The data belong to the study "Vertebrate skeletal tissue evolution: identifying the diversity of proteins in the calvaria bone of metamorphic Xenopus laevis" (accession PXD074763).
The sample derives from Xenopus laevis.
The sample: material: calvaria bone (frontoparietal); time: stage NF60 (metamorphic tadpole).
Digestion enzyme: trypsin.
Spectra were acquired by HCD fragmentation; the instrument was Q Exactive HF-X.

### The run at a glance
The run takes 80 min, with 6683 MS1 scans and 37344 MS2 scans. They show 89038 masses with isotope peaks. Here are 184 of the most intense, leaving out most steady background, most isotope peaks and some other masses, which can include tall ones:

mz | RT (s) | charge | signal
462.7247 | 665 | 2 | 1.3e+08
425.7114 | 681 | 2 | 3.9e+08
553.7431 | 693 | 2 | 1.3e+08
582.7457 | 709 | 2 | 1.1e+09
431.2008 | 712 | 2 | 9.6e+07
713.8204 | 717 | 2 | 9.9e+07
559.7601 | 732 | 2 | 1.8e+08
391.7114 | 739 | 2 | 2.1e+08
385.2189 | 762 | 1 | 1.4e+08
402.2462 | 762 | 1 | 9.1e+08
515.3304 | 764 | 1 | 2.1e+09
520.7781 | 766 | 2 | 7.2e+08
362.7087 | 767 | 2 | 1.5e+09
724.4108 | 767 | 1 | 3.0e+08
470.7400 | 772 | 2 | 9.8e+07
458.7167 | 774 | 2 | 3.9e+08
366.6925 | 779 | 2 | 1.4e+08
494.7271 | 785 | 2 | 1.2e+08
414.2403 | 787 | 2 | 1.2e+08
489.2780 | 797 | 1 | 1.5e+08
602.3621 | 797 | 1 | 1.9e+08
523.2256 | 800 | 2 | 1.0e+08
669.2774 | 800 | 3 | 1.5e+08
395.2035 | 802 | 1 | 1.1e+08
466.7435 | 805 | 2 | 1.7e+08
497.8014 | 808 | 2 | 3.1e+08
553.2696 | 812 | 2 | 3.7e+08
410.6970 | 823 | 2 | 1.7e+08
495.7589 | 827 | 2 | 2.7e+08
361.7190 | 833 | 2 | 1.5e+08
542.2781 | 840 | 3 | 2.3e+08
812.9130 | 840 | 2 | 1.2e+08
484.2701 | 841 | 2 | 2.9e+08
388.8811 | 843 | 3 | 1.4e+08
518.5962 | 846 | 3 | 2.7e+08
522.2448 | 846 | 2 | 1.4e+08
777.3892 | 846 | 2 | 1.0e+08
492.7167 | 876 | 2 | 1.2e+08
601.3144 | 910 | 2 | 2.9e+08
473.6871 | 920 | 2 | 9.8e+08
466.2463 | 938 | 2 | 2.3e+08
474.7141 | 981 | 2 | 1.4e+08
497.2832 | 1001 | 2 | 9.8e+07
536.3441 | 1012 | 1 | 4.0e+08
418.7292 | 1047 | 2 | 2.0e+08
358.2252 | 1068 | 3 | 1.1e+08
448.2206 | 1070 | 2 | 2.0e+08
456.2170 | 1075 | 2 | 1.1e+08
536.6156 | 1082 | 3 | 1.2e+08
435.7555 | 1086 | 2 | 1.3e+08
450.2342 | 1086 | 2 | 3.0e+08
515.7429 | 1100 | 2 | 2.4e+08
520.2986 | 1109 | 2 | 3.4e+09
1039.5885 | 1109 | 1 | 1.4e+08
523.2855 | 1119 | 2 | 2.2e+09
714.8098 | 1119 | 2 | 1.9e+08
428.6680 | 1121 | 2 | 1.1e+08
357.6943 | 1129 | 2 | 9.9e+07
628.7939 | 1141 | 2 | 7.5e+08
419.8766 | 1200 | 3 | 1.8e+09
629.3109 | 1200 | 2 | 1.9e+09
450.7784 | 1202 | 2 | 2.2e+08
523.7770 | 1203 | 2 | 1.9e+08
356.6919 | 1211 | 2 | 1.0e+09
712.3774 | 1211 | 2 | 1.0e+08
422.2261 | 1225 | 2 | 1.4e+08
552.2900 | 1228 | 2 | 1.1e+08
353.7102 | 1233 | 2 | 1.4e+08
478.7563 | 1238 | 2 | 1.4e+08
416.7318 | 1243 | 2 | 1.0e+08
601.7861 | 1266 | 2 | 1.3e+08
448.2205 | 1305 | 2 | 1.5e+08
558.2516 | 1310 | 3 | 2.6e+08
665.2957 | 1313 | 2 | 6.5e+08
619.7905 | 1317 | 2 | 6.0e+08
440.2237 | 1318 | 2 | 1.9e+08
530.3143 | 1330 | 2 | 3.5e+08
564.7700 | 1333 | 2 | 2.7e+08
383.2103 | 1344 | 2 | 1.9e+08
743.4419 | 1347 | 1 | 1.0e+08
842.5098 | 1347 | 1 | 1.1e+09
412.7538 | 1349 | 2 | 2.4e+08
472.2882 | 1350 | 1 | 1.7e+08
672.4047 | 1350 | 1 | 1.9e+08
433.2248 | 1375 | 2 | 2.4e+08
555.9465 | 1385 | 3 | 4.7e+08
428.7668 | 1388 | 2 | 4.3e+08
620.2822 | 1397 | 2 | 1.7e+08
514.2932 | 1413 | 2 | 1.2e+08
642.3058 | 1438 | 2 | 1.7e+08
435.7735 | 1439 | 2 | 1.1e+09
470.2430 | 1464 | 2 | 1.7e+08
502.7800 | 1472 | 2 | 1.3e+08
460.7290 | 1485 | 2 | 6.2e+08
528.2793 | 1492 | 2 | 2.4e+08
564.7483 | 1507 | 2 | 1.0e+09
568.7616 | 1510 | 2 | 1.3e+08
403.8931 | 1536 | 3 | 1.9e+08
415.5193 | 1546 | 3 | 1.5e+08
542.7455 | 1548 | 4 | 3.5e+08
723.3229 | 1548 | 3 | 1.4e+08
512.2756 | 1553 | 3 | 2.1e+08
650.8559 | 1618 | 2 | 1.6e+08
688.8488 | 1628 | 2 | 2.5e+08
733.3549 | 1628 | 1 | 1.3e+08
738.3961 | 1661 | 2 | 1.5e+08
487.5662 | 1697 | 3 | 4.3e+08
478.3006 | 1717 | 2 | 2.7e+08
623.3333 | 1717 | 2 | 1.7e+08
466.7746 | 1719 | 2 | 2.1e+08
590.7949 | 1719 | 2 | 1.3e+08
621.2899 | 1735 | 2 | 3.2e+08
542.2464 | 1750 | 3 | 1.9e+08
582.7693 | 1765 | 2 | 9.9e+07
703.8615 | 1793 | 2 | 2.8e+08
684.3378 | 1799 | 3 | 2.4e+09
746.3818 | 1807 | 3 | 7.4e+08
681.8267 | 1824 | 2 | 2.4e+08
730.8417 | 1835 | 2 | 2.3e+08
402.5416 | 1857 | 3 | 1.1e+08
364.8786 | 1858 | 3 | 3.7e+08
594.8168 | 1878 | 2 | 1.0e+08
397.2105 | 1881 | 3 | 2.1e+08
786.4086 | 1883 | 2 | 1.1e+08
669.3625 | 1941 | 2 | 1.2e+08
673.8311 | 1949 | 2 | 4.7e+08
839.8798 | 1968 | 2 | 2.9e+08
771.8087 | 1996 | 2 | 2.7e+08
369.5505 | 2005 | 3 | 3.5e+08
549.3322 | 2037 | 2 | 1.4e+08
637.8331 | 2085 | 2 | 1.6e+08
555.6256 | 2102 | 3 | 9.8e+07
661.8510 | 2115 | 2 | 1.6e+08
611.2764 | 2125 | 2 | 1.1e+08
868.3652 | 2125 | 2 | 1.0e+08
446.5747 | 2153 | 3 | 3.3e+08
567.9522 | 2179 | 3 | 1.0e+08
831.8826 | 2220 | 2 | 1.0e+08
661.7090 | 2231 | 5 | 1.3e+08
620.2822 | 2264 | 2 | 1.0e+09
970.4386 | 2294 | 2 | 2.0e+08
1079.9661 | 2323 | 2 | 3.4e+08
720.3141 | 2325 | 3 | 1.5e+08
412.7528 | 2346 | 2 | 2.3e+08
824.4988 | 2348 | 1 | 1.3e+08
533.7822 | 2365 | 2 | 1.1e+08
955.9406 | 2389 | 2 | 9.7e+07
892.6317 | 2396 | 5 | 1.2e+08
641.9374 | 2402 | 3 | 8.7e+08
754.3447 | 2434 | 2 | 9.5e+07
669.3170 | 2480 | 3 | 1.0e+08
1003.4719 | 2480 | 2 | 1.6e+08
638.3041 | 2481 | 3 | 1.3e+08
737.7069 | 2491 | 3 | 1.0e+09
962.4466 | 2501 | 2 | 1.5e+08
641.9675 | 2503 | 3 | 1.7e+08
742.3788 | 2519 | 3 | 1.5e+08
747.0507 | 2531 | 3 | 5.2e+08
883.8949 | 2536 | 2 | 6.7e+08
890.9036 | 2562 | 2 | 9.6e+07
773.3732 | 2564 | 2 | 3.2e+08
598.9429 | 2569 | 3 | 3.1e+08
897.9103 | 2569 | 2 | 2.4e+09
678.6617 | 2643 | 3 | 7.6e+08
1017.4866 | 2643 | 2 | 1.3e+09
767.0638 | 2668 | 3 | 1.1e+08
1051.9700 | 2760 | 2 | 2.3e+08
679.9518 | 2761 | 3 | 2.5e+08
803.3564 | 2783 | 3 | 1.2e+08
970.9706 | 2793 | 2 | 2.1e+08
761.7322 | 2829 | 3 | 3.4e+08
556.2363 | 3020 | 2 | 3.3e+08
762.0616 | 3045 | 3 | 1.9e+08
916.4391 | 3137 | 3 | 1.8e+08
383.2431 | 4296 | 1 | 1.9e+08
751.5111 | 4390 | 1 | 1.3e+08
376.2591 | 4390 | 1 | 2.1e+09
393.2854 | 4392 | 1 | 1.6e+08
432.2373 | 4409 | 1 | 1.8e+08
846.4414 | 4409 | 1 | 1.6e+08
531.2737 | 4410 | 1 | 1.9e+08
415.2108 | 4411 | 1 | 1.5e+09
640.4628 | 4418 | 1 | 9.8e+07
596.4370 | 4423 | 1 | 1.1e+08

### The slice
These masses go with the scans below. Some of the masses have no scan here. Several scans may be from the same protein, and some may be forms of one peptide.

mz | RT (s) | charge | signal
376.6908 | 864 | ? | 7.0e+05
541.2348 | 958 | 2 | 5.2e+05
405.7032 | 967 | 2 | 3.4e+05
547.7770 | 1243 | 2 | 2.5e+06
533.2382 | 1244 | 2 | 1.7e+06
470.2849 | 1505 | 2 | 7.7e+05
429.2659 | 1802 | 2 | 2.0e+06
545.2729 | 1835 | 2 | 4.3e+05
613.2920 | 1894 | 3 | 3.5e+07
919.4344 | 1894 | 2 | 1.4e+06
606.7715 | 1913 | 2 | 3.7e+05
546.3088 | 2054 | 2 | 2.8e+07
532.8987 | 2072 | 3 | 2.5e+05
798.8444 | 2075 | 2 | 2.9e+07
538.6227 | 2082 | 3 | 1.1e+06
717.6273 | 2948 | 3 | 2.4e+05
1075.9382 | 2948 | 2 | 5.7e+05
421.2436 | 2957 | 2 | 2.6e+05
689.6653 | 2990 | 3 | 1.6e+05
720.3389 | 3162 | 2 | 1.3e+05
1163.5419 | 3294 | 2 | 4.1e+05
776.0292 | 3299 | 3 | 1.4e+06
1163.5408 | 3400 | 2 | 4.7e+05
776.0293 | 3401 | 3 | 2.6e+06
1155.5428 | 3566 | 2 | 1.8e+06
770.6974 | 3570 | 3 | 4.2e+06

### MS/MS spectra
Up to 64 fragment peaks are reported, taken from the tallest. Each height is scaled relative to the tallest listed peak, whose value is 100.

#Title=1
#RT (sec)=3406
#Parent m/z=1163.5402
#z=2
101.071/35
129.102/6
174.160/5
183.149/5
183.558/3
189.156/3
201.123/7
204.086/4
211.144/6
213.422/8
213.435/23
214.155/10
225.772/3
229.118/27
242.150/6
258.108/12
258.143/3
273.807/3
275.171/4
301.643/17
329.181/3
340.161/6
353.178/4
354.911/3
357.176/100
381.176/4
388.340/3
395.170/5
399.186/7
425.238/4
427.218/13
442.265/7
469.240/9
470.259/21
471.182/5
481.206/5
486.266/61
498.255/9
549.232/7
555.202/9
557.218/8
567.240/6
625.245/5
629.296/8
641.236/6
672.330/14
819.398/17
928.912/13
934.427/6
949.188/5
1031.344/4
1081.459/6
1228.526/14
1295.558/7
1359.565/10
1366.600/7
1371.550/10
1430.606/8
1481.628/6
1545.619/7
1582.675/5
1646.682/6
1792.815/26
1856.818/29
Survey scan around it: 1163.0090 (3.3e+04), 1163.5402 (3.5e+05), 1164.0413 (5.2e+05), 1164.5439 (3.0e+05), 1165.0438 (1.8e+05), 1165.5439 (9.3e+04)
Suggested sequence: VEQLPLTDAMFM[Oxidation]DFGEPNQK, secure
Source protein: Fibrillar collagen NC1 domain-containing protein (XELAEV_18042426mg, A0A974H606)
Annotated peaks:
y2: 275.171
y4: 486.266
y6: 672.330
y7: 819.398
y8: 934.427
y9: 1081.459
y10: 1228.526
y11: 1359.565
y12: 1430.606
y13: 1545.619
y14: 1646.682
y16: 1856.818
y16^2: 928.912
b2: 229.118
b3: 357.176
b4: 470.259
y1-H2O: 129.102
y2-NH3: 258.143
y4-NH3: 469.240
y12-CH4SO: 1366.600
y13-CH4SO: 1481.628
y14-CH4SO: 1582.675
y16-CH4SO: 1792.815
a2: 201.123
a3: 329.181
a4: 442.265
int LP-CO: 183.149
int LP: 211.144
int QL-CO: 214.155
int QL: 242.150
int EQ: 258.108
int PNQ: 340.161
int PLTD: 427.218
int PLTDA: 498.255
int PLTDAM: 629.296
immonium Q: 101.071

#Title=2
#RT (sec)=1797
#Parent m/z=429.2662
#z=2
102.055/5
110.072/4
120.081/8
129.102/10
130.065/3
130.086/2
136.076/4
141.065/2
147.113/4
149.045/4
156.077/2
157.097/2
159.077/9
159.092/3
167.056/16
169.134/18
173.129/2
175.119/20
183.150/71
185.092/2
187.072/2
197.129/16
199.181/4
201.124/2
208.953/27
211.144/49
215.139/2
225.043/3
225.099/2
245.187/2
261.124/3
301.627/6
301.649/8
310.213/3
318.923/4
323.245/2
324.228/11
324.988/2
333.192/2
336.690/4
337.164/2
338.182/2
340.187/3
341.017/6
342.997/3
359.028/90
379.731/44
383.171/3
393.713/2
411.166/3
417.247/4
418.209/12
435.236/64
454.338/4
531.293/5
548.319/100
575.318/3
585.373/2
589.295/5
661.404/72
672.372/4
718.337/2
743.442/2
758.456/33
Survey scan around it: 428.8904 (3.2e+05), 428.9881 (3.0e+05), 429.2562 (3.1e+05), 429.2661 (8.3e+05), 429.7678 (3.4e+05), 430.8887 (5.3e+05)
Suggested sequence: VPILPYR, secure
Source protein: LRRNT domain-containing protein (prelp.S, A0A974HVP4)
Annotated peaks:
y1: 175.119
y2: 338.182
y3: 435.236
y4: 548.319
y5: 661.404
y6: 758.456
y6^2: 379.731
b2: 197.129
b3: 310.213
y3-NH3: 418.209
y4-NH3: 531.293
a2: 169.134
int PI-CO: 183.150
int PI: 211.144
int PY: 261.124
int PIL: 324.228
immonium Y: 136.076

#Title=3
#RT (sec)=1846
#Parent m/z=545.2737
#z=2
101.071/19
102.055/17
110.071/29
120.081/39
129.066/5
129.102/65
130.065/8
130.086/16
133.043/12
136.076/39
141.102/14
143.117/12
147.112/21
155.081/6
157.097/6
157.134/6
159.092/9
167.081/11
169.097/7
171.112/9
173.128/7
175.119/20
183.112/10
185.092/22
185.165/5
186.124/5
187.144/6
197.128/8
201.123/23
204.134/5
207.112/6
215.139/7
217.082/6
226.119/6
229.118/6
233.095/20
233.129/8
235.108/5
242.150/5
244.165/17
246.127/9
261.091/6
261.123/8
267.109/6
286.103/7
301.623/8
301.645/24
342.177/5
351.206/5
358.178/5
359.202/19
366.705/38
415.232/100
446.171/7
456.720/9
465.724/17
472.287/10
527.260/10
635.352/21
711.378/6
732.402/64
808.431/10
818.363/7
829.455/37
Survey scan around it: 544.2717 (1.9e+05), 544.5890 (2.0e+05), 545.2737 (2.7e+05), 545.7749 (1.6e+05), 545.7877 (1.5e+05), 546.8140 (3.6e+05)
Suggested sequence: EMPPYLPSR, probable
Source protein: LRRNT domain-containing protein (prelp.S, A0A974HVP4)
Annotated peaks:
y1: 175.119
y3: 359.202
y4: 472.287
y5: 635.352
y6: 732.402
y6^2: 366.705
y7: 829.455
y7^2: 415.232
b2: 261.091
y3-NH3: 342.177
a1: 102.055
a2: 233.095
int PS-CO: 157.097
int PS-H2O: 167.081
int PS: 185.092
int PY-CO: 233.129
int PY: 261.123
int PPY: 358.178
immonium Y: 136.076

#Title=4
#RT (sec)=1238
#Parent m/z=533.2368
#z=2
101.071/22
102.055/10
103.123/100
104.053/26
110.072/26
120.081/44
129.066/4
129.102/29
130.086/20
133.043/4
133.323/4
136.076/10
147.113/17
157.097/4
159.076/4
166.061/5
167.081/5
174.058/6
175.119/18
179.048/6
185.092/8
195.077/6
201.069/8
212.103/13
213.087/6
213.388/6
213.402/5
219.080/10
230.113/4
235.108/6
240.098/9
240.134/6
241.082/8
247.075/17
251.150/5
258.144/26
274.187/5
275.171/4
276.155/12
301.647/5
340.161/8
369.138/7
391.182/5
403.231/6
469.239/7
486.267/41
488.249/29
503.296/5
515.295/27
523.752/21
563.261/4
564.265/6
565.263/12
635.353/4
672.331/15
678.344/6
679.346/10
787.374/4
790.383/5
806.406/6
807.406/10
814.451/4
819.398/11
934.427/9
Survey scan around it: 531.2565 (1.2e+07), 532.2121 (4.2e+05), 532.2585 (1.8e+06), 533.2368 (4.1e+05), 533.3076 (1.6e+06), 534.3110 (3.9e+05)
Relative to scan 1, this peptide measures about 1260.61 Da lighter. Recurring here: that scan's y2, y4, y6, y7 and y8.
Suggested sequence: MDFGEPNQK, secure
Source protein: Fibrillar collagen NC1 domain-containing protein (XELAEV_18042426mg, A0A974H606)
Annotated peaks:
y1: 147.113
y2: 275.171
y4: 486.267
y6: 672.331
y7: 819.398
y8: 934.427
b2: 247.075
y1-H2O: 129.102
y1-NH3: 130.086
y2-NH3: 258.144
y4-NH3: 469.239
a2: 219.080
int PNQ: 340.161
immonium Q: 101.071
immonium E: 102.055
immonium M: 104.053
immonium F: 120.081

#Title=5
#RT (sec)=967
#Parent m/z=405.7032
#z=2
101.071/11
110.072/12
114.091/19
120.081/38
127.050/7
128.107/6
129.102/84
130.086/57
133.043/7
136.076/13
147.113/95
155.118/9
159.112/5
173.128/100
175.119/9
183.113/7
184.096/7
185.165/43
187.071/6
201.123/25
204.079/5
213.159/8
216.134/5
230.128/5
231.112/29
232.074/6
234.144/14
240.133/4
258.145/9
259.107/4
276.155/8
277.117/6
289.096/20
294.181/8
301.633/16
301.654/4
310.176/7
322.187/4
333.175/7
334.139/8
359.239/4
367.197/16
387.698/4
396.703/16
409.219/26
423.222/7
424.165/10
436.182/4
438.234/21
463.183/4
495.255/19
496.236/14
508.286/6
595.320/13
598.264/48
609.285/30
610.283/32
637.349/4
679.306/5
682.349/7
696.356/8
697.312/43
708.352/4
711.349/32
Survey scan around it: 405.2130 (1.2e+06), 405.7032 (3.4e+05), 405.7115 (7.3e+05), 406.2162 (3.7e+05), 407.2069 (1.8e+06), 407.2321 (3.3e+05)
Suggested sequence: LSDGGFSK, probable
Source protein: LRRNT domain-containing protein (prelp.S, A0A974HVP4)
Annotated peaks:
y1: 147.113
y2: 234.144
y4: 438.234
y5: 495.255
y6: 610.283
y7: 697.312
b2: 201.123
y1-H2O: 129.102
y1-NH3: 130.086
y2-H2O: 216.134
y7-H2O: 679.306
b2-H2O: 183.113
a2: 173.128
immonium F: 120.081

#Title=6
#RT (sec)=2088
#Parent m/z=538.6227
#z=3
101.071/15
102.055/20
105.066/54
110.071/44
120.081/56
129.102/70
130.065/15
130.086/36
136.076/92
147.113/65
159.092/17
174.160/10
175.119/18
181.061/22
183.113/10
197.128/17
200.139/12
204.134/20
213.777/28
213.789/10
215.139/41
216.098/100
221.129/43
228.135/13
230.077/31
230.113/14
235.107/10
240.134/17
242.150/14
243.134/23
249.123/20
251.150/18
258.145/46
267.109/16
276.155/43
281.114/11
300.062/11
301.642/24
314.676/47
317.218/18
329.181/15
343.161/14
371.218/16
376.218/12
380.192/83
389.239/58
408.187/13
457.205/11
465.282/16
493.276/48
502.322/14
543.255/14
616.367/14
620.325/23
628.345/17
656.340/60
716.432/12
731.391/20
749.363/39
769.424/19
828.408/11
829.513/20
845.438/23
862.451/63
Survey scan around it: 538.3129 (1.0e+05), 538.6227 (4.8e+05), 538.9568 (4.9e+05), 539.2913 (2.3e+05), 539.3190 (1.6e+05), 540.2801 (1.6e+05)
Suggested sequence: LEHLYLNDNIIEK, secure
Source protein: LRRNT domain-containing protein (prelp.S, A0A974HVP4)
Annotated peaks:
y1: 147.113
y2: 276.155
y3: 389.239
y4: 502.322
y5: 616.367
y6: 731.391
y7: 845.438
b2: 243.134
b3: 380.192
b4: 493.276
b5: 656.340
b6: 769.424
y1-H2O: 129.102
y1-NH3: 130.086
y2-H2O: 258.145
y7-NH3: 828.408
a2: 215.139
a4: 465.282
a5: 628.345
int LN-CO: 200.139
int LN: 228.135
int ND: 230.077
int HL: 251.150
int EH: 267.109
int LND: 343.161
int LNDN: 457.205
int EHLY: 543.255
immonium E: 102.055
immonium H: 110.071
immonium Y: 136.076

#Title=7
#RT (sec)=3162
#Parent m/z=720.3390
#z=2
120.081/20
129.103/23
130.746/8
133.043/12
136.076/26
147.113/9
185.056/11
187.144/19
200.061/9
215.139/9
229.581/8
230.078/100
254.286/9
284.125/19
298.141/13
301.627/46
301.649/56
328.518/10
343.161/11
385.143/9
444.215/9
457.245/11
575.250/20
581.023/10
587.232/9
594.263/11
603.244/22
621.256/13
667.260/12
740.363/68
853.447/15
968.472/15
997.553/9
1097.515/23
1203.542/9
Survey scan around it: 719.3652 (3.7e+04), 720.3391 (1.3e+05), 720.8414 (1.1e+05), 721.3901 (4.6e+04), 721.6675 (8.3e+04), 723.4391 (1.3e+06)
Suggested sequence: NN[Deamidated]IEDIPADYFK, uncertain / N[Deamidated]NIEDIPADYFK, uncertain
Same sequence; the site is what is uncertain.
Source protein: LRRNT domain-containing protein (prelp.S, A0A974HVP4)
Annotated peaks for the first candidate:
y1: 147.113
y3: 457.245
y6: 740.363
y7: 853.447
y8: 968.472
y9: 1097.515
b2: 230.078
b3: 343.161
b5: 587.232
y1-H2O: 129.103
int PAD: 284.125
immonium F: 120.081
immonium Y: 136.076

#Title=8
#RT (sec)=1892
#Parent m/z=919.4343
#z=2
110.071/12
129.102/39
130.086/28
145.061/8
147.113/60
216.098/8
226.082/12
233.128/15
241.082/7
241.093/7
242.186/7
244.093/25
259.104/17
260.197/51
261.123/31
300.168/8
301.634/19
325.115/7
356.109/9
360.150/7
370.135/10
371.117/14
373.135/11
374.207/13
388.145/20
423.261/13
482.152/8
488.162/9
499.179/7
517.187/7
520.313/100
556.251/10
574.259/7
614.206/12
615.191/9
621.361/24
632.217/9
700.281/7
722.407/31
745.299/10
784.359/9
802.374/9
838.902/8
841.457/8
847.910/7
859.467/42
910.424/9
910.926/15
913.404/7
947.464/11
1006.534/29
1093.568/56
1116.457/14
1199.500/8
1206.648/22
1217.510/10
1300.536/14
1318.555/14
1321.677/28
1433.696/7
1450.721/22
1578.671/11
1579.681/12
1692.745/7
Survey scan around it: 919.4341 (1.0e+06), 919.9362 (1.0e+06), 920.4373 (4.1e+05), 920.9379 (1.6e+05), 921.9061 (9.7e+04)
Suggested sequence: GSNEEDLSFHTTPYIK, secure
Source protein: Fibrillar collagen NC1 domain-containing protein (XELAEV_18042426mg, A0A974H606)
Annotated peaks:
y1: 147.113
y2: 260.197
y3: 423.261
y4: 520.313
y5: 621.361
y6: 722.407
y7: 859.467
y8: 1006.534
y9: 1093.568
y10: 1206.648
y11: 1321.677
y12: 1450.721
b2: 145.061
b3: 259.104
b4: 388.145
b5: 517.187
b6: 632.217
b7: 745.299
b10: 1116.457
b11: 1217.510
b12: 1318.555
b14: 1578.671
y1-H2O: 129.102
y1-NH3: 130.086
y2-H2O: 242.186
y7-H2O: 841.457
y12-NH3: 1433.696
b3-H2O: 241.093
b4-H2O: 370.135
b4-NH3: 371.117
b5-H2O: 499.179
b6-H2O: 614.206
b6-NH3: 615.191
b11-H2O: 1199.500
b12-H2O: 1300.536
a4: 360.150
precursor-H2O^2: 910.424
precursor-NH3^2: 910.926
int NE-CO: 216.098
int NE-H2O: 226.082
int PY-CO: 233.128
int NE: 244.093
int PY: 261.123
int NEE: 373.135
int PYI: 374.207
int NEED: 488.162
immonium H: 110.071
b14 isotope: 1579.681

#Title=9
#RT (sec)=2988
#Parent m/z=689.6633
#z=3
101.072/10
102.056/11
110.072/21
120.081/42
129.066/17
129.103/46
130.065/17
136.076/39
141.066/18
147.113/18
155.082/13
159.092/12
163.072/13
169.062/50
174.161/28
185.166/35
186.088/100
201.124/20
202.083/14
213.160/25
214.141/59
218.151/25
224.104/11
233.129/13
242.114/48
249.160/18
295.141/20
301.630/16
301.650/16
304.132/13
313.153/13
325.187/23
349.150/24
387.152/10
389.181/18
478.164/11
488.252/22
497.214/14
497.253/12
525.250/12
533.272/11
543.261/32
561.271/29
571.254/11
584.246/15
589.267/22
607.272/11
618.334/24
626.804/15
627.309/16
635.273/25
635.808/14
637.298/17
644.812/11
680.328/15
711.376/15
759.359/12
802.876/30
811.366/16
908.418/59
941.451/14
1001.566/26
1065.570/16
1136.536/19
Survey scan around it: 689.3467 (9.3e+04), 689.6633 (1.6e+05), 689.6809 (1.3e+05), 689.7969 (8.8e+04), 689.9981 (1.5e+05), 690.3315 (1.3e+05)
Suggested sequence: GQYISPFHDIPMFADEAK picked at isotope +1, secure
Source protein: inorganic diphosphatase (PP, Q7SYQ9)
Annotated peaks:
y1: 147.113
y2: 218.151
y6: 680.328
y7: 811.366
y8: 908.418
y10: 1136.536
y11^2: 637.298
y13^2: 759.359
b2: 186.088
b3: 349.150
b14^2: 802.876
y1-H2O: 129.103
y2-NH3: 201.124
b2-NH3: 169.062
int ADEA: 387.152
int PFHD: 497.214
immonium Q: 101.072
immonium E: 102.056
immonium H: 110.072
immonium F: 120.081
immonium Y: 136.076

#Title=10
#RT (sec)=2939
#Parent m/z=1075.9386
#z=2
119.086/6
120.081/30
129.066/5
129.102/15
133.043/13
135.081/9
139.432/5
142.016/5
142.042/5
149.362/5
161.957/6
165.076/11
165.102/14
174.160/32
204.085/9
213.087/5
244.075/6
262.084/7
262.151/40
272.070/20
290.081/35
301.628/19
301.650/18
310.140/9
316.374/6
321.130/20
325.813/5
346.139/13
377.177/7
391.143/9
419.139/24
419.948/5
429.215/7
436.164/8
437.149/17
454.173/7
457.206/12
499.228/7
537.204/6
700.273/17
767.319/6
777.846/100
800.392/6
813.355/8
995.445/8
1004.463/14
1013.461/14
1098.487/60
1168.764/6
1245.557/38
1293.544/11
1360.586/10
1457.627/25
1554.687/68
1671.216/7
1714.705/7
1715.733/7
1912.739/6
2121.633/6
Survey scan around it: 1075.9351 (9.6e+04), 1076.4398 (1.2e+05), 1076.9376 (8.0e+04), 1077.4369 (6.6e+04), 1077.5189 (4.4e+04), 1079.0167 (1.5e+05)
Suggested sequence: EC[Carbamidomethyl]FC[Carbamidomethyl]PPDFPSTIYC[Carbamidomethyl]DSR, secure
Source protein: LRRNT domain-containing protein (prelp.S, A0A974HVP4)
Annotated peaks:
y2: 262.151
y3: 377.177
y4: 537.204
y5: 700.273
y6: 813.355
y9: 1098.487
y10: 1245.557
y11: 1360.586
y12: 1457.627
y13: 1554.687
y13^2: 777.846
y14: 1714.705
b2: 290.081
b3: 437.149
b2-H2O: 272.070
b3-H2O: 419.139
a2: 262.084
int PD: 213.087
int PPD: 310.140
int PPDF: 457.206
immonium F: 120.081
immonium C(cam): 133.043

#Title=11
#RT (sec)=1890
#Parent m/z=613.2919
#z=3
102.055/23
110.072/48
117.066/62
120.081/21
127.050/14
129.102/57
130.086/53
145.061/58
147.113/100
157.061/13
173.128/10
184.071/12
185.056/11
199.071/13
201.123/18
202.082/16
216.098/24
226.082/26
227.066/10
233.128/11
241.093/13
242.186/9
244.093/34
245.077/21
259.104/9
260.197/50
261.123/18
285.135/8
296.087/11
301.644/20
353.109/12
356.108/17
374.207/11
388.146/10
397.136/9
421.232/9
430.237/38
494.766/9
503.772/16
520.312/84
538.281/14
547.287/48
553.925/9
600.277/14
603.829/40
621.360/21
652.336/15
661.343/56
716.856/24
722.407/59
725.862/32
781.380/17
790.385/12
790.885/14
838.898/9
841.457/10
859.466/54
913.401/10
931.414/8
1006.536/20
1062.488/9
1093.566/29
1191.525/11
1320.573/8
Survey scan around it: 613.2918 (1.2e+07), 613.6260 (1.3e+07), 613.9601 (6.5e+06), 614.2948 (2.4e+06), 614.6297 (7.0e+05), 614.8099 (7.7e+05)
The same neutral mass as scan 8, in a different charge state and at about the same time. The peaks in common include scan 8's y1, y2, y4, y5, y6, y7, y8 and y9.
Suggested sequence: GSNEEDLSFHTTPYIK, secure
Source protein: Fibrillar collagen NC1 domain-containing protein (XELAEV_18042426mg, A0A974H606)
Annotated peaks:
y1: 147.113
y2: 260.197
y4: 520.312
y5: 621.360
y6: 722.407
y7: 859.466
y7^2: 430.237
y8: 1006.536
y8^2: 503.772
y9: 1093.566
y9^2: 547.287
y10^2: 603.829
y11^2: 661.343
y12^2: 725.862
y13^2: 790.385
b2: 145.061
b3: 259.104
b4: 388.146
y1-H2O: 129.102
y1-NH3: 130.086
y2-H2O: 242.186
y7-H2O: 841.457
y7-H2O^2: 421.232
y8-H2O^2: 494.766
y9-H2O^2: 538.281
y11-H2O^2: 652.336
y12-H2O^2: 716.856
y13-H2O^2: 781.380
y14-NH3^2: 838.898
b2-H2O: 127.050
b3-H2O: 241.093
a2: 117.066
int LS-CO: 173.128
int SN-H2O: 184.071
int LS: 201.123
int SN: 202.082
int NE-CO: 216.098
int NE-H2O: 226.082
int ED-H2O: 227.066
int PY-CO: 233.128
int NE: 244.093
int ED: 245.077
int PY: 261.123
int FH: 285.135
int PYI: 374.207
immonium E: 102.055
immonium H: 110.072
immonium F: 120.081
y13^2 isotope: 790.885

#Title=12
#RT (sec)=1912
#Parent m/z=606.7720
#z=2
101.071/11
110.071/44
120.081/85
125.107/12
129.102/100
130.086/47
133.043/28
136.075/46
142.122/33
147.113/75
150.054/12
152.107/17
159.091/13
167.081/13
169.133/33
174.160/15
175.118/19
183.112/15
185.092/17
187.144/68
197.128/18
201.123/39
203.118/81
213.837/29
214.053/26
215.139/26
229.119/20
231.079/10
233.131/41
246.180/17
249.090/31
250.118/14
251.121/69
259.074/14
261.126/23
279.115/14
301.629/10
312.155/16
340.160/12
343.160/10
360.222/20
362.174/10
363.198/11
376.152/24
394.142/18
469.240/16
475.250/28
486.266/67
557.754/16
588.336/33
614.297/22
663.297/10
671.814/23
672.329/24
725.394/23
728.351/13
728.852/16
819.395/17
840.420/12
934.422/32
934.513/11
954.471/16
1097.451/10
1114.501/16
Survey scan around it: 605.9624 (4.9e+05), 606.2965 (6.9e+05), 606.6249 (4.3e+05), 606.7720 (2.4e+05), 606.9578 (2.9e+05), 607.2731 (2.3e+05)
Relative to scan 4, the neutral mass is about 147.07 Da heavier. Recurring here: that scan's y1, y4, y6, y7 and y8. Moved by the same mass: scan 4's b2 to 394.142 (b3 here).
Suggested sequence: FMDFGEPNQK, secure
Source protein: Fibrillar collagen NC1 domain-containing protein (XELAEV_18042426mg, A0A974H606)
Annotated peaks:
y1: 147.113
y4: 486.266
y6: 672.329
y7: 819.395
y8: 934.422
b2: 279.115
b3: 394.142
y1-H2O: 129.102
y1-NH3: 130.086
y4-NH3: 469.240
a2: 251.121
int PNQ: 340.160
immonium Q: 101.071
immonium F: 120.081

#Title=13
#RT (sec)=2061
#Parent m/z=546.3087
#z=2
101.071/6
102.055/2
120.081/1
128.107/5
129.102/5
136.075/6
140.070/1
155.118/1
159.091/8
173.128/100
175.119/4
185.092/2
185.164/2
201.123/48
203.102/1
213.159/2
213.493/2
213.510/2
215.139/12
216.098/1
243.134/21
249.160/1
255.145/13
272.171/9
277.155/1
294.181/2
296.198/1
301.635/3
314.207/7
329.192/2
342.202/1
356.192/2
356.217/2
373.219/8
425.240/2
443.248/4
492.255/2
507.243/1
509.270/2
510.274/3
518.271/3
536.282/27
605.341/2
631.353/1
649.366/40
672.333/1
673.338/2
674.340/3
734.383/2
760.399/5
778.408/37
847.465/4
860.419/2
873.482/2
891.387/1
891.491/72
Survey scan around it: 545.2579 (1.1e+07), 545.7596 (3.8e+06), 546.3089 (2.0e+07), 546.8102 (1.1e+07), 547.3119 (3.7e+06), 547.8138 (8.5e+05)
Suggested sequence: TVLEIYTPR, secure
Source protein: Fibrillar collagen NC1 domain-containing protein (XELAEV_18042426mg, A0A974H606)
Annotated peaks:
y1: 175.119
y2: 272.171
y3: 373.219
y4: 536.282
y5: 649.366
y6: 778.408
y7: 891.491
b2: 201.123
b3: 314.207
b4: 443.248
y2-NH3: 255.145
y3-NH3: 356.192
y4-H2O: 518.271
y5-H2O: 631.353
y6-H2O: 760.399
y7-H2O: 873.482
b3-H2O: 296.198
b4-H2O: 425.240
a2: 173.128
int VL-CO: 185.164
int VL: 213.159
int LE-CO: 215.139
int LE: 243.134
int IY-CO: 249.160
int IY: 277.155
int VLE: 342.202
int LEI: 356.217
int EIYT: 507.243
immonium E: 102.055
immonium Y: 136.075

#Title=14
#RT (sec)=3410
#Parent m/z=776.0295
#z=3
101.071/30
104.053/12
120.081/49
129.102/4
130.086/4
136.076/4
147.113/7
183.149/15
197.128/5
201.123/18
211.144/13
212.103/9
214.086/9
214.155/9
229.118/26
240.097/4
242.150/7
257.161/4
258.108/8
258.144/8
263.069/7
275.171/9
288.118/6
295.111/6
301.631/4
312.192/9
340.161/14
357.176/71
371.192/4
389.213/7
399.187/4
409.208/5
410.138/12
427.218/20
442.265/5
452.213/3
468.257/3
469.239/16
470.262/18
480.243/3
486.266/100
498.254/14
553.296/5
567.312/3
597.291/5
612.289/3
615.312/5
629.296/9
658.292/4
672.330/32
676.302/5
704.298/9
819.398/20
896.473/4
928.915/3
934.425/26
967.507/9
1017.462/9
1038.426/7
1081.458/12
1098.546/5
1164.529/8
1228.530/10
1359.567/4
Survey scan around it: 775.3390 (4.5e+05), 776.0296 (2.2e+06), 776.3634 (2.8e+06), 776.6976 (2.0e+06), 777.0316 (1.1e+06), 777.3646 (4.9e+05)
Same neutral mass as scan 1, at another charge and at about the same time. The peaks in common include scan 1's y4, y6, y7, y8, y9, y10, y11 and y16^2.
Suggested sequence: VEQLPLTDAMFM[Oxidation]DFGEPNQK, secure
Source protein: Fibrillar collagen NC1 domain-containing protein (XELAEV_18042426mg, A0A974H606)
Annotated peaks:
y1: 147.113
y2: 275.171
y3: 389.213
y4: 486.266
y5: 615.312
y6: 672.330
y7: 819.398
y8: 934.425
y9: 1081.458
y10: 1228.530
y11: 1359.567
y16^2: 928.915
b2: 229.118
b3: 357.176
b4: 470.262
b5: 567.312
b8: 896.473
b9: 967.507
b10: 1098.546
y1-H2O: 129.102
y1-NH3: 130.086
y2-H2O: 257.161
y2-NH3: 258.144
y4-H2O: 468.257
y4-NH3: 469.239
y9-CH4SO: 1017.462
y10-CH4SO: 1164.529
a2: 201.123
a4: 442.265
int LP-CO: 183.149
int LP: 211.144
int PN: 212.103
int QL-CO: 214.155
int EQ-H2O: 240.097
int QL: 242.150
int EQ: 258.108
int M[Oxidation]D: 263.069
int TDA: 288.118
int FM[Oxidation]: 295.111
int PLT: 312.192
int PNQ: 340.161
int EQL: 371.192
int FM[Oxidation]D: 410.138
int PLTD: 427.218
int PLTDA: 498.254
int PLTDAM: 629.296
immonium Q: 101.071
immonium M: 104.053
immonium F: 120.081

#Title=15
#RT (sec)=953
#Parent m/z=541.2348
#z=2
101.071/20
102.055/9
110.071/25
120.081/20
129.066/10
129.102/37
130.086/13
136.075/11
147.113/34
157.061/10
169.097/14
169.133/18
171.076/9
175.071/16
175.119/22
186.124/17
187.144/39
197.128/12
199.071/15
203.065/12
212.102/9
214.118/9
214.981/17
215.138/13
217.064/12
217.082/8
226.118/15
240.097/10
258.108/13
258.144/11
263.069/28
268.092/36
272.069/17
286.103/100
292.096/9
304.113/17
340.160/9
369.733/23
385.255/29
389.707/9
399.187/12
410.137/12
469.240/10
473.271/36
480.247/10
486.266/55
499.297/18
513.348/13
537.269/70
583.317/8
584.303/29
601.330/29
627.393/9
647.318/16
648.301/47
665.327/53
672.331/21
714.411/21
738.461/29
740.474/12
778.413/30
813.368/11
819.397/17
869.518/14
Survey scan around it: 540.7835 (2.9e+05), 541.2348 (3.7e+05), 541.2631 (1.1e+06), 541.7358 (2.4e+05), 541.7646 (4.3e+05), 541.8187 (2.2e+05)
Compared with scan 4, this peptide measures about 16.00 Da heavier. Shared peaks include scan 4's y1, y4, y6 and y7. Moved by the same mass: that scan's b2 to 263.069.
Suggested sequence: M[Oxidation]DFGEPNQK, secure
Source protein: Fibrillar collagen NC1 domain-containing protein (XELAEV_18042426mg, A0A974H606)
Annotated peaks:
y1: 147.113
y4: 486.266
y6: 672.331
y7: 819.397
b2: 263.069
b3: 410.137
y1-H2O: 129.102
y1-NH3: 130.086
y2-NH3: 258.144
y4-NH3: 469.240
b2-CH4SO: 199.071
immonium Q: 101.071
immonium E: 102.055
immonium F: 120.081

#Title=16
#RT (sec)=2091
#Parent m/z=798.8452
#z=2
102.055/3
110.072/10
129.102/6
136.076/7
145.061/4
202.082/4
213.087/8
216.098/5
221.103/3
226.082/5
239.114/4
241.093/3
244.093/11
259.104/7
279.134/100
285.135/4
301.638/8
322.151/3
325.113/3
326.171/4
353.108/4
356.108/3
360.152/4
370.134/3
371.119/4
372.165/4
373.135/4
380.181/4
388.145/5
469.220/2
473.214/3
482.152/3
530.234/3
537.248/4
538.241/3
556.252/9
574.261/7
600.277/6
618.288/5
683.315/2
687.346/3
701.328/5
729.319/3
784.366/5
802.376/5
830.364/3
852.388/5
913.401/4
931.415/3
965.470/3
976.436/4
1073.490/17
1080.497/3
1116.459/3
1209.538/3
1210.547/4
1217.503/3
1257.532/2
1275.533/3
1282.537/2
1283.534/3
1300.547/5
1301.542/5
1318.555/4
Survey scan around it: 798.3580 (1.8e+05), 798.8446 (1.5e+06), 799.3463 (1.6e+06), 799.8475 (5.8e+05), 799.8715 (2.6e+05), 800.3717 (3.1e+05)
Relative to scan 11, the neutral mass is about 241.18 Da lighter. Recurring here: that scan's b2, b3 and b4. Shifted by that mass: that scan's y4 to 279.134 (y2 here), y5 to 380.181 (y3 here), y7 to 618.288 (y5 here), y9 to 852.388 (y7 here).
Suggested sequence: GSNEEDLSFHTTPY, secure
Source protein: Fibrillar collagen NC1 domain-containing protein (XELAEV_18042426mg, A0A974H606)
Annotated peaks:
y2: 279.134
y3: 380.181
y5: 618.288
y7: 852.388
y8: 965.470
y9: 1080.497
y10: 1209.538
b2: 145.061
b3: 259.104
b4: 388.145
b10: 1116.459
b11: 1217.503
b12: 1318.555
y5-H2O: 600.277
b3-H2O: 241.093
b4-H2O: 370.134
b4-NH3: 371.119
b12-H2O: 1300.547
a4: 360.152
int SN: 202.082
int NE-CO: 216.098
int HT-H2O: 221.103
int NE-H2O: 226.082
int HT: 239.114
int NE: 244.093
int FH: 285.135
int SFH: 372.165
int NEE: 373.135
int SFHT: 473.214
immonium E: 102.055
immonium H: 110.072
immonium Y: 136.076
y10 isotope: 1210.547
b12-H2O isotope: 1301.542

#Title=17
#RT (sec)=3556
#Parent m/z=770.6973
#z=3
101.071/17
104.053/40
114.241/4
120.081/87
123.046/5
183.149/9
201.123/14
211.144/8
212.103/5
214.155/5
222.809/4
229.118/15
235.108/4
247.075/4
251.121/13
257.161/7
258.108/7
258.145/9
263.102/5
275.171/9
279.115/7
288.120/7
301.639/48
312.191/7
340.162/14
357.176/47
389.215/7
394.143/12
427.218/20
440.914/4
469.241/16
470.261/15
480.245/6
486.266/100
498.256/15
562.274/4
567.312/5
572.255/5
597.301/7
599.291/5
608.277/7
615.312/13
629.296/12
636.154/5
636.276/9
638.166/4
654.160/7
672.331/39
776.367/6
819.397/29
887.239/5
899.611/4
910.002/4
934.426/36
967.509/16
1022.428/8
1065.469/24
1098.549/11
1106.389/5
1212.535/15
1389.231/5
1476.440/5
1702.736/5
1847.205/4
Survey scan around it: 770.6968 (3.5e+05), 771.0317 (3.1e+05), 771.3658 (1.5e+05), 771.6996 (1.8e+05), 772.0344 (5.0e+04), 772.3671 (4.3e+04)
Against scan 1, this peptide measures about 16.00 Da lighter. Recurring here: scan 1's b2, b3, b4, y2, y4, y6, y7 and y8. Shifted by that mass: that scan's y9 to 1065.469, y10 to 1212.535.
Suggested sequence: VEQLPLTDAMFMDFGEPNQK, secure
Source protein: Fibrillar collagen NC1 domain-containing protein (XELAEV_18042426mg, A0A974H606)
Annotated peaks:
y2: 275.171
y3: 389.215
y4: 486.266
y5: 615.312
y6: 672.331
y7: 819.397
y8: 934.426
y9: 1065.469
y10: 1212.535
b2: 229.118
b3: 357.176
b4: 470.261
b5: 567.312
b9: 967.509
b10: 1098.549
y2-H2O: 257.161
y2-NH3: 258.145
y4-NH3: 469.241
y5-H2O: 597.301
a2: 201.123
int LP-CO: 183.149
int LP: 211.144
int PN: 212.103
int DF-CO: 235.108
int MD: 247.075
int MF-CO: 251.121
int EQ: 258.108
int DF: 263.102
int MF: 279.115
int TDA: 288.120
int PLT: 312.191
int PNQ: 340.162
int FMD: 394.143
int PLTD: 427.218
int PLTDA: 498.256
int PLTDAM: 629.296
immonium Q: 101.071
immonium M: 104.053
immonium F: 120.081

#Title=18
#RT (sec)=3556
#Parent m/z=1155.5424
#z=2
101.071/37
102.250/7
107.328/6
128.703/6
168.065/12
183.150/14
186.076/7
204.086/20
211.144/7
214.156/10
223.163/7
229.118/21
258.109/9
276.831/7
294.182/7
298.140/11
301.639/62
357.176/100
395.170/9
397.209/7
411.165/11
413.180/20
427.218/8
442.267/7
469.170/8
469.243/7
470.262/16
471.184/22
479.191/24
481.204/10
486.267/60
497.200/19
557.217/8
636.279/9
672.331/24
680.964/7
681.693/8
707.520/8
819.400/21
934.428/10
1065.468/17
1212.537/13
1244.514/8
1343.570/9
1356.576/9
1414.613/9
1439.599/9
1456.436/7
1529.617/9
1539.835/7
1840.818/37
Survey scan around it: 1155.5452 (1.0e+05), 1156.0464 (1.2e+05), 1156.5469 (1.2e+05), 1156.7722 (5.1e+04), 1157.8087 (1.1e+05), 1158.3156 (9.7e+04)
Same neutral mass as scan 17, at another charge and at about the same time. Shared peaks include that scan's b3, b4, y4, y6, y7, y8, y9 and y10.
Suggested sequence: VEQLPLTDAMFMDFGEPNQK, secure
Source protein: Fibrillar collagen NC1 domain-containing protein (XELAEV_18042426mg, A0A974H606)
Annotated peaks:
y4: 486.267
y6: 672.331
y7: 819.400
y8: 934.428
y9: 1065.468
y10: 1212.537
y11: 1343.570
y12: 1414.613
y16: 1840.818
b2: 229.118
b3: 357.176
b4: 470.262
y4-NH3: 469.243
a4: 442.267
int LP-CO: 183.150
int LP: 211.144
int EQ: 258.109
int PLTD: 427.218
immonium Q: 101.071

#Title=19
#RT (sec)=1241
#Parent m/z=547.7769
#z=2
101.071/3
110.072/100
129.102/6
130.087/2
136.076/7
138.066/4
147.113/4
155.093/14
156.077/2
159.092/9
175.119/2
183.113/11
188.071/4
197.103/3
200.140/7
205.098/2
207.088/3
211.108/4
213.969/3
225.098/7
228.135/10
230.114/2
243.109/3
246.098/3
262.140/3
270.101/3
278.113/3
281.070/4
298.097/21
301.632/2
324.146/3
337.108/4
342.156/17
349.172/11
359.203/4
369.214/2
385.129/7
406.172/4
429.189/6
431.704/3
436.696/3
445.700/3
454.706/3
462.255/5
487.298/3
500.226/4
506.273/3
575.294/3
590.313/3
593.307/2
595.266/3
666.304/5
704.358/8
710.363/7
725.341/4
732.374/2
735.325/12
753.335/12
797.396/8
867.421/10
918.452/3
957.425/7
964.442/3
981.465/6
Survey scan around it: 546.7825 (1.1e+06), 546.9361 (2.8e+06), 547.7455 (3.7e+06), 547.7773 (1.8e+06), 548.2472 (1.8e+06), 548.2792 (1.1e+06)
Suggested sequence: LNYNQISDK, secure
Source protein: LRRNT domain-containing protein (prelp.S, A0A974HVP4)
Annotated peaks:
y1: 147.113
y2: 262.140
y3: 349.172
y4: 462.255
y5: 590.313
y6: 704.358
y7: 867.421
y8: 981.465
b2: 228.135
y1-H2O: 129.102
y1-NH3: 130.087
y8-NH3: 964.442
b2-NH3: 211.108
a2: 200.140
immonium Q: 101.071
immonium Y: 136.076

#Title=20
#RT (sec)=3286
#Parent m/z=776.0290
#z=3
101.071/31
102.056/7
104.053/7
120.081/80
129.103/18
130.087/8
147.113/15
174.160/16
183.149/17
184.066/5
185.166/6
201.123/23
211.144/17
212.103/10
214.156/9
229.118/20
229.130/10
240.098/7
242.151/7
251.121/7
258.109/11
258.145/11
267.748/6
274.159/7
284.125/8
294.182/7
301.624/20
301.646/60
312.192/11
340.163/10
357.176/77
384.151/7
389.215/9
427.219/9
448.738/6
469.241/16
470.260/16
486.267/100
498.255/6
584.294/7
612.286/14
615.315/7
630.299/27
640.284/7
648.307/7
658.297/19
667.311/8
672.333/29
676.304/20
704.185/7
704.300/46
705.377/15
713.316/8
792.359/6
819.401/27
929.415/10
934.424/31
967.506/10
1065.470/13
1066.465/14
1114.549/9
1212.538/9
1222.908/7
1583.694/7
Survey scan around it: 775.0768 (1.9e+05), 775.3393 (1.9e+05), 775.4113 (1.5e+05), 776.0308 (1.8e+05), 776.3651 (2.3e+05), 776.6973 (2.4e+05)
The same neutral mass as scan 1, in a different charge state, but 2 min earlier. A modification may sit on another residue here, which would move the fragments between the two sites. The peaks in common include that scan's b2, b3, b4, y4, y6, y7 and y8.
Suggested sequence: VEQLPLTDAM[Oxidation]FMDFGEPNQK, secure
Source protein: Fibrillar collagen NC1 domain-containing protein (XELAEV_18042426mg, A0A974H606)
Annotated peaks:
y1: 147.113
y3: 389.215
y4: 486.267
y5: 615.315
y6: 672.333
y7: 819.401
y8: 934.424
y9: 1065.470
y10: 1212.538
b2: 229.118
b3: 357.176
b4: 470.260
b9: 967.506
b10: 1114.549
y1-H2O: 129.103
y1-NH3: 130.087
y2-NH3: 258.145
y4-NH3: 469.241
a2: 201.123
int LP-CO: 183.149
int LP: 211.144
int PN: 212.103
int QL-CO: 214.156
int EQ-H2O: 240.098
int QL: 242.151
int EQ: 258.109
int GEP: 284.125
int PLT-H2O: 294.182
int PLT: 312.192
int PNQ: 340.163
int PLTD: 427.219
int PLTDA: 498.255
immonium Q: 101.071
immonium E: 102.056
immonium M: 104.053
immonium F: 120.081
y9 isotope: 1066.465

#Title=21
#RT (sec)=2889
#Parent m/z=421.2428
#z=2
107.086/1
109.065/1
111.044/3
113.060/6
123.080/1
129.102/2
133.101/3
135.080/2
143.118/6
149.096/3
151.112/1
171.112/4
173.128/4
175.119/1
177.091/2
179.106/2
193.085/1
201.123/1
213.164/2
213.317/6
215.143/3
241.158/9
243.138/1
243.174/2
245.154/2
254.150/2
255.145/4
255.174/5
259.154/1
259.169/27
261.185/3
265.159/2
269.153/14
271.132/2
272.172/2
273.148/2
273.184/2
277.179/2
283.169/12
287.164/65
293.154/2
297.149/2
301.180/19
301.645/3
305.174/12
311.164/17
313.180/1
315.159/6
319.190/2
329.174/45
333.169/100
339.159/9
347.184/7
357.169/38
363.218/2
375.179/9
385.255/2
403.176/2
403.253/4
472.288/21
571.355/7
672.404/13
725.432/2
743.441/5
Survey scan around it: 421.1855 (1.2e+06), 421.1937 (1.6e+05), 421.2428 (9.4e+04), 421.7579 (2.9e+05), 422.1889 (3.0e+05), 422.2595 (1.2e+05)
Suggested sequence: none found
Seems to contain ions of: VATVSLPR (2+, m/z 421.76): b2 171.112, y1 175.119, y2 272.172, y3 385.255, y4 472.288, y5 571.355, y6 672.404, y7 743.441

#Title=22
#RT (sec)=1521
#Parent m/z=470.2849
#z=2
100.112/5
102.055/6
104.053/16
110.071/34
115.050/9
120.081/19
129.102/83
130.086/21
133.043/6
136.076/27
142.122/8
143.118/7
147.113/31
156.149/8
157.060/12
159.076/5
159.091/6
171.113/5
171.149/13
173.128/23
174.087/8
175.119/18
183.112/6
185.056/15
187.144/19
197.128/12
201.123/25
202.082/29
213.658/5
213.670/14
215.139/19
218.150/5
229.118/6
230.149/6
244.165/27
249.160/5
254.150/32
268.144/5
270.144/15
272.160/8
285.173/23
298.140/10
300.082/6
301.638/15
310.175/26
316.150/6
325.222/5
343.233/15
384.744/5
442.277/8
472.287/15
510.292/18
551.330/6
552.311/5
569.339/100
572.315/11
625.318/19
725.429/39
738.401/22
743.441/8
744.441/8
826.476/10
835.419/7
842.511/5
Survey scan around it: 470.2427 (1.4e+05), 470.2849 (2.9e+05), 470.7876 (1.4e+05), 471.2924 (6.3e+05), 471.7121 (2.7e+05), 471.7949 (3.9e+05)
Suggested sequence: LTGVPPISR, probable
Source protein: LRRNT domain-containing protein (prelp.S, A0A974HVP4)
Annotated peaks:
y1: 175.119
y4: 472.287
y5: 569.339
y5^2: 285.173
y7: 725.429
y8: 826.476
b2: 215.139
b3: 272.160
y5-H2O: 551.330
y5-NH3: 552.311
b2-H2O: 197.128
b3-H2O: 254.150
a2: 187.144
a3: 244.165

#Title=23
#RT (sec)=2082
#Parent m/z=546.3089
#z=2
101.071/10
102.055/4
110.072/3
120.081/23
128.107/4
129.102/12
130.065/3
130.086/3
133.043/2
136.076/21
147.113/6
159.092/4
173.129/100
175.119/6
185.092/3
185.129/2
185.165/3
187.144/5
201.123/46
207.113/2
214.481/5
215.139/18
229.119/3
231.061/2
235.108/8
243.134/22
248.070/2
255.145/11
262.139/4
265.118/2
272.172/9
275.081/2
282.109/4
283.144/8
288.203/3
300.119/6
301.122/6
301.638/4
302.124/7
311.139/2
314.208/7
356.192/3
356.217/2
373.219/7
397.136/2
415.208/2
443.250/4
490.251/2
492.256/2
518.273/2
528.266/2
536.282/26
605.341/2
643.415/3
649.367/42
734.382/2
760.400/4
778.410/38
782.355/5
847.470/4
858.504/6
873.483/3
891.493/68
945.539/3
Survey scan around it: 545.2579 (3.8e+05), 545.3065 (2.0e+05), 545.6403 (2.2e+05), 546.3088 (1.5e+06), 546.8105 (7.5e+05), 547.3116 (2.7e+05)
The same precursor as scan 13 and at about the same time. The peaks in common include that scan's b4, y1, y2, y3, y4, y5, y6 and y7.
Suggested sequence: TVLEIYTPR, secure
Source protein: Fibrillar collagen NC1 domain-containing protein (XELAEV_18042426mg, A0A974H606)
Annotated peaks:
y1: 175.119
y2: 272.172
y3: 373.219
y4: 536.282
y5: 649.367
y6: 778.410
y7: 891.493
b2: 201.123
b3: 314.208
b4: 443.250
y2-NH3: 255.145
y3-NH3: 356.192
y4-H2O: 518.273
y6-H2O: 760.400
y7-H2O: 873.483
a2: 173.129
int LE-CO: 215.139
int LE: 243.134
int YT: 265.118
int LEI: 356.217
immonium E: 102.055
immonium Y: 136.076

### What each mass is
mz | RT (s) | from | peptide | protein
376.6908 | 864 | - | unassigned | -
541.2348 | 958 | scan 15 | M[Oxidation]DFGEPNQK | Fibrillar collagen NC1 domain-containing protein (A0A974H606)
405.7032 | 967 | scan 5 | LSDGGFSK | prelp.S
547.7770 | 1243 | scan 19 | LNYNQISDK | prelp.S
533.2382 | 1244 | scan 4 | MDFGEPNQK | Fibrillar collagen NC1 domain-containing protein (A0A974H606)
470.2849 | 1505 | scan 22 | LTGVPPISR | prelp.S
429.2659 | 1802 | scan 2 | VPILPYR | prelp.S
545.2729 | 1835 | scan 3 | EMPPYLPSR | prelp.S
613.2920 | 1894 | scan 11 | GSNEEDLSFHTTPYIK | Fibrillar collagen NC1 domain-containing protein (A0A974H606)
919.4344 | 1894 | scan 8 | GSNEEDLSFHTTPYIK | Fibrillar collagen NC1 domain-containing protein (A0A974H606)
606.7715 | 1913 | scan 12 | FMDFGEPNQK | Fibrillar collagen NC1 domain-containing protein (A0A974H606)
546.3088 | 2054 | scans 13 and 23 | TVLEIYTPR | Fibrillar collagen NC1 domain-containing protein (A0A974H606)
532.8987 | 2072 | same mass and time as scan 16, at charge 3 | GSNEEDLSFHTTPY | Fibrillar collagen NC1 domain-containing protein (A0A974H606)
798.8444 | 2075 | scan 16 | GSNEEDLSFHTTPY | Fibrillar collagen NC1 domain-containing protein (A0A974H606)
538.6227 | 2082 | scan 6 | LEHLYLNDNIIEK | prelp.S
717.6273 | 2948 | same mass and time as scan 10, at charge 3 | EC[Carbamidomethyl]FC[Carbamidomethyl]PPDFPSTIYC[Carbamidomethyl]DSR | prelp.S
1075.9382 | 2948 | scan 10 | EC[Carbamidomethyl]FC[Carbamidomethyl]PPDFPSTIYC[Carbamidomethyl]DSR | prelp.S
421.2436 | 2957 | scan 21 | unassigned | -
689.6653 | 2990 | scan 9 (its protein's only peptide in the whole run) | GQYISPFHDIPMFADEAK picked at isotope +1 | inorganic diphosphatase (Q7SYQ9) (rests on one peptide)
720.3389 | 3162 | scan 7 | NN[Deamidated]IEDIPADYFK (site uncertain) | prelp.S
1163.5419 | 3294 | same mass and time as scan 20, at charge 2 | VEQLPLTDAM[Oxidation]FMDFGEPNQK | Fibrillar collagen NC1 domain-containing protein (A0A974H606)
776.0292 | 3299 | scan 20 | VEQLPLTDAM[Oxidation]FMDFGEPNQK | Fibrillar collagen NC1 domain-containing protein (A0A974H606)
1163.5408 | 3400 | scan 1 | VEQLPLTDAMFM[Oxidation]DFGEPNQK | Fibrillar collagen NC1 domain-containing protein (A0A974H606)
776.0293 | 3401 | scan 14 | VEQLPLTDAMFM[Oxidation]DFGEPNQK | Fibrillar collagen NC1 domain-containing protein (A0A974H606)
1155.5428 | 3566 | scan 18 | VEQLPLTDAMFMDFGEPNQK | Fibrillar collagen NC1 domain-containing protein (A0A974H606)
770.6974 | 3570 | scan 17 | VEQLPLTDAMFMDFGEPNQK | Fibrillar collagen NC1 domain-containing protein (A0A974H606)

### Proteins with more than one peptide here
- Scans 1, 4, 8, 11, 12, 13, 14, 15, 16, 17, 18, 20 and 23: 6 peptides of Fibrillar collagen NC1 domain-containing protein (XELAEV_18042426mg, A0A974H606). These scans cover residues 1803-1818 and 1833-1861 of its 1873 residues.
- Scans 2, 3, 5, 6, 7, 10, 19 and 22: 8 peptides of LRRNT domain-containing protein (prelp.S, A0A974HVP4). These scans cover residues 67-83, 88-94, 155-163, 198-205, 243-254, 264-272, 294-302 and 304-316 of its 373 residues.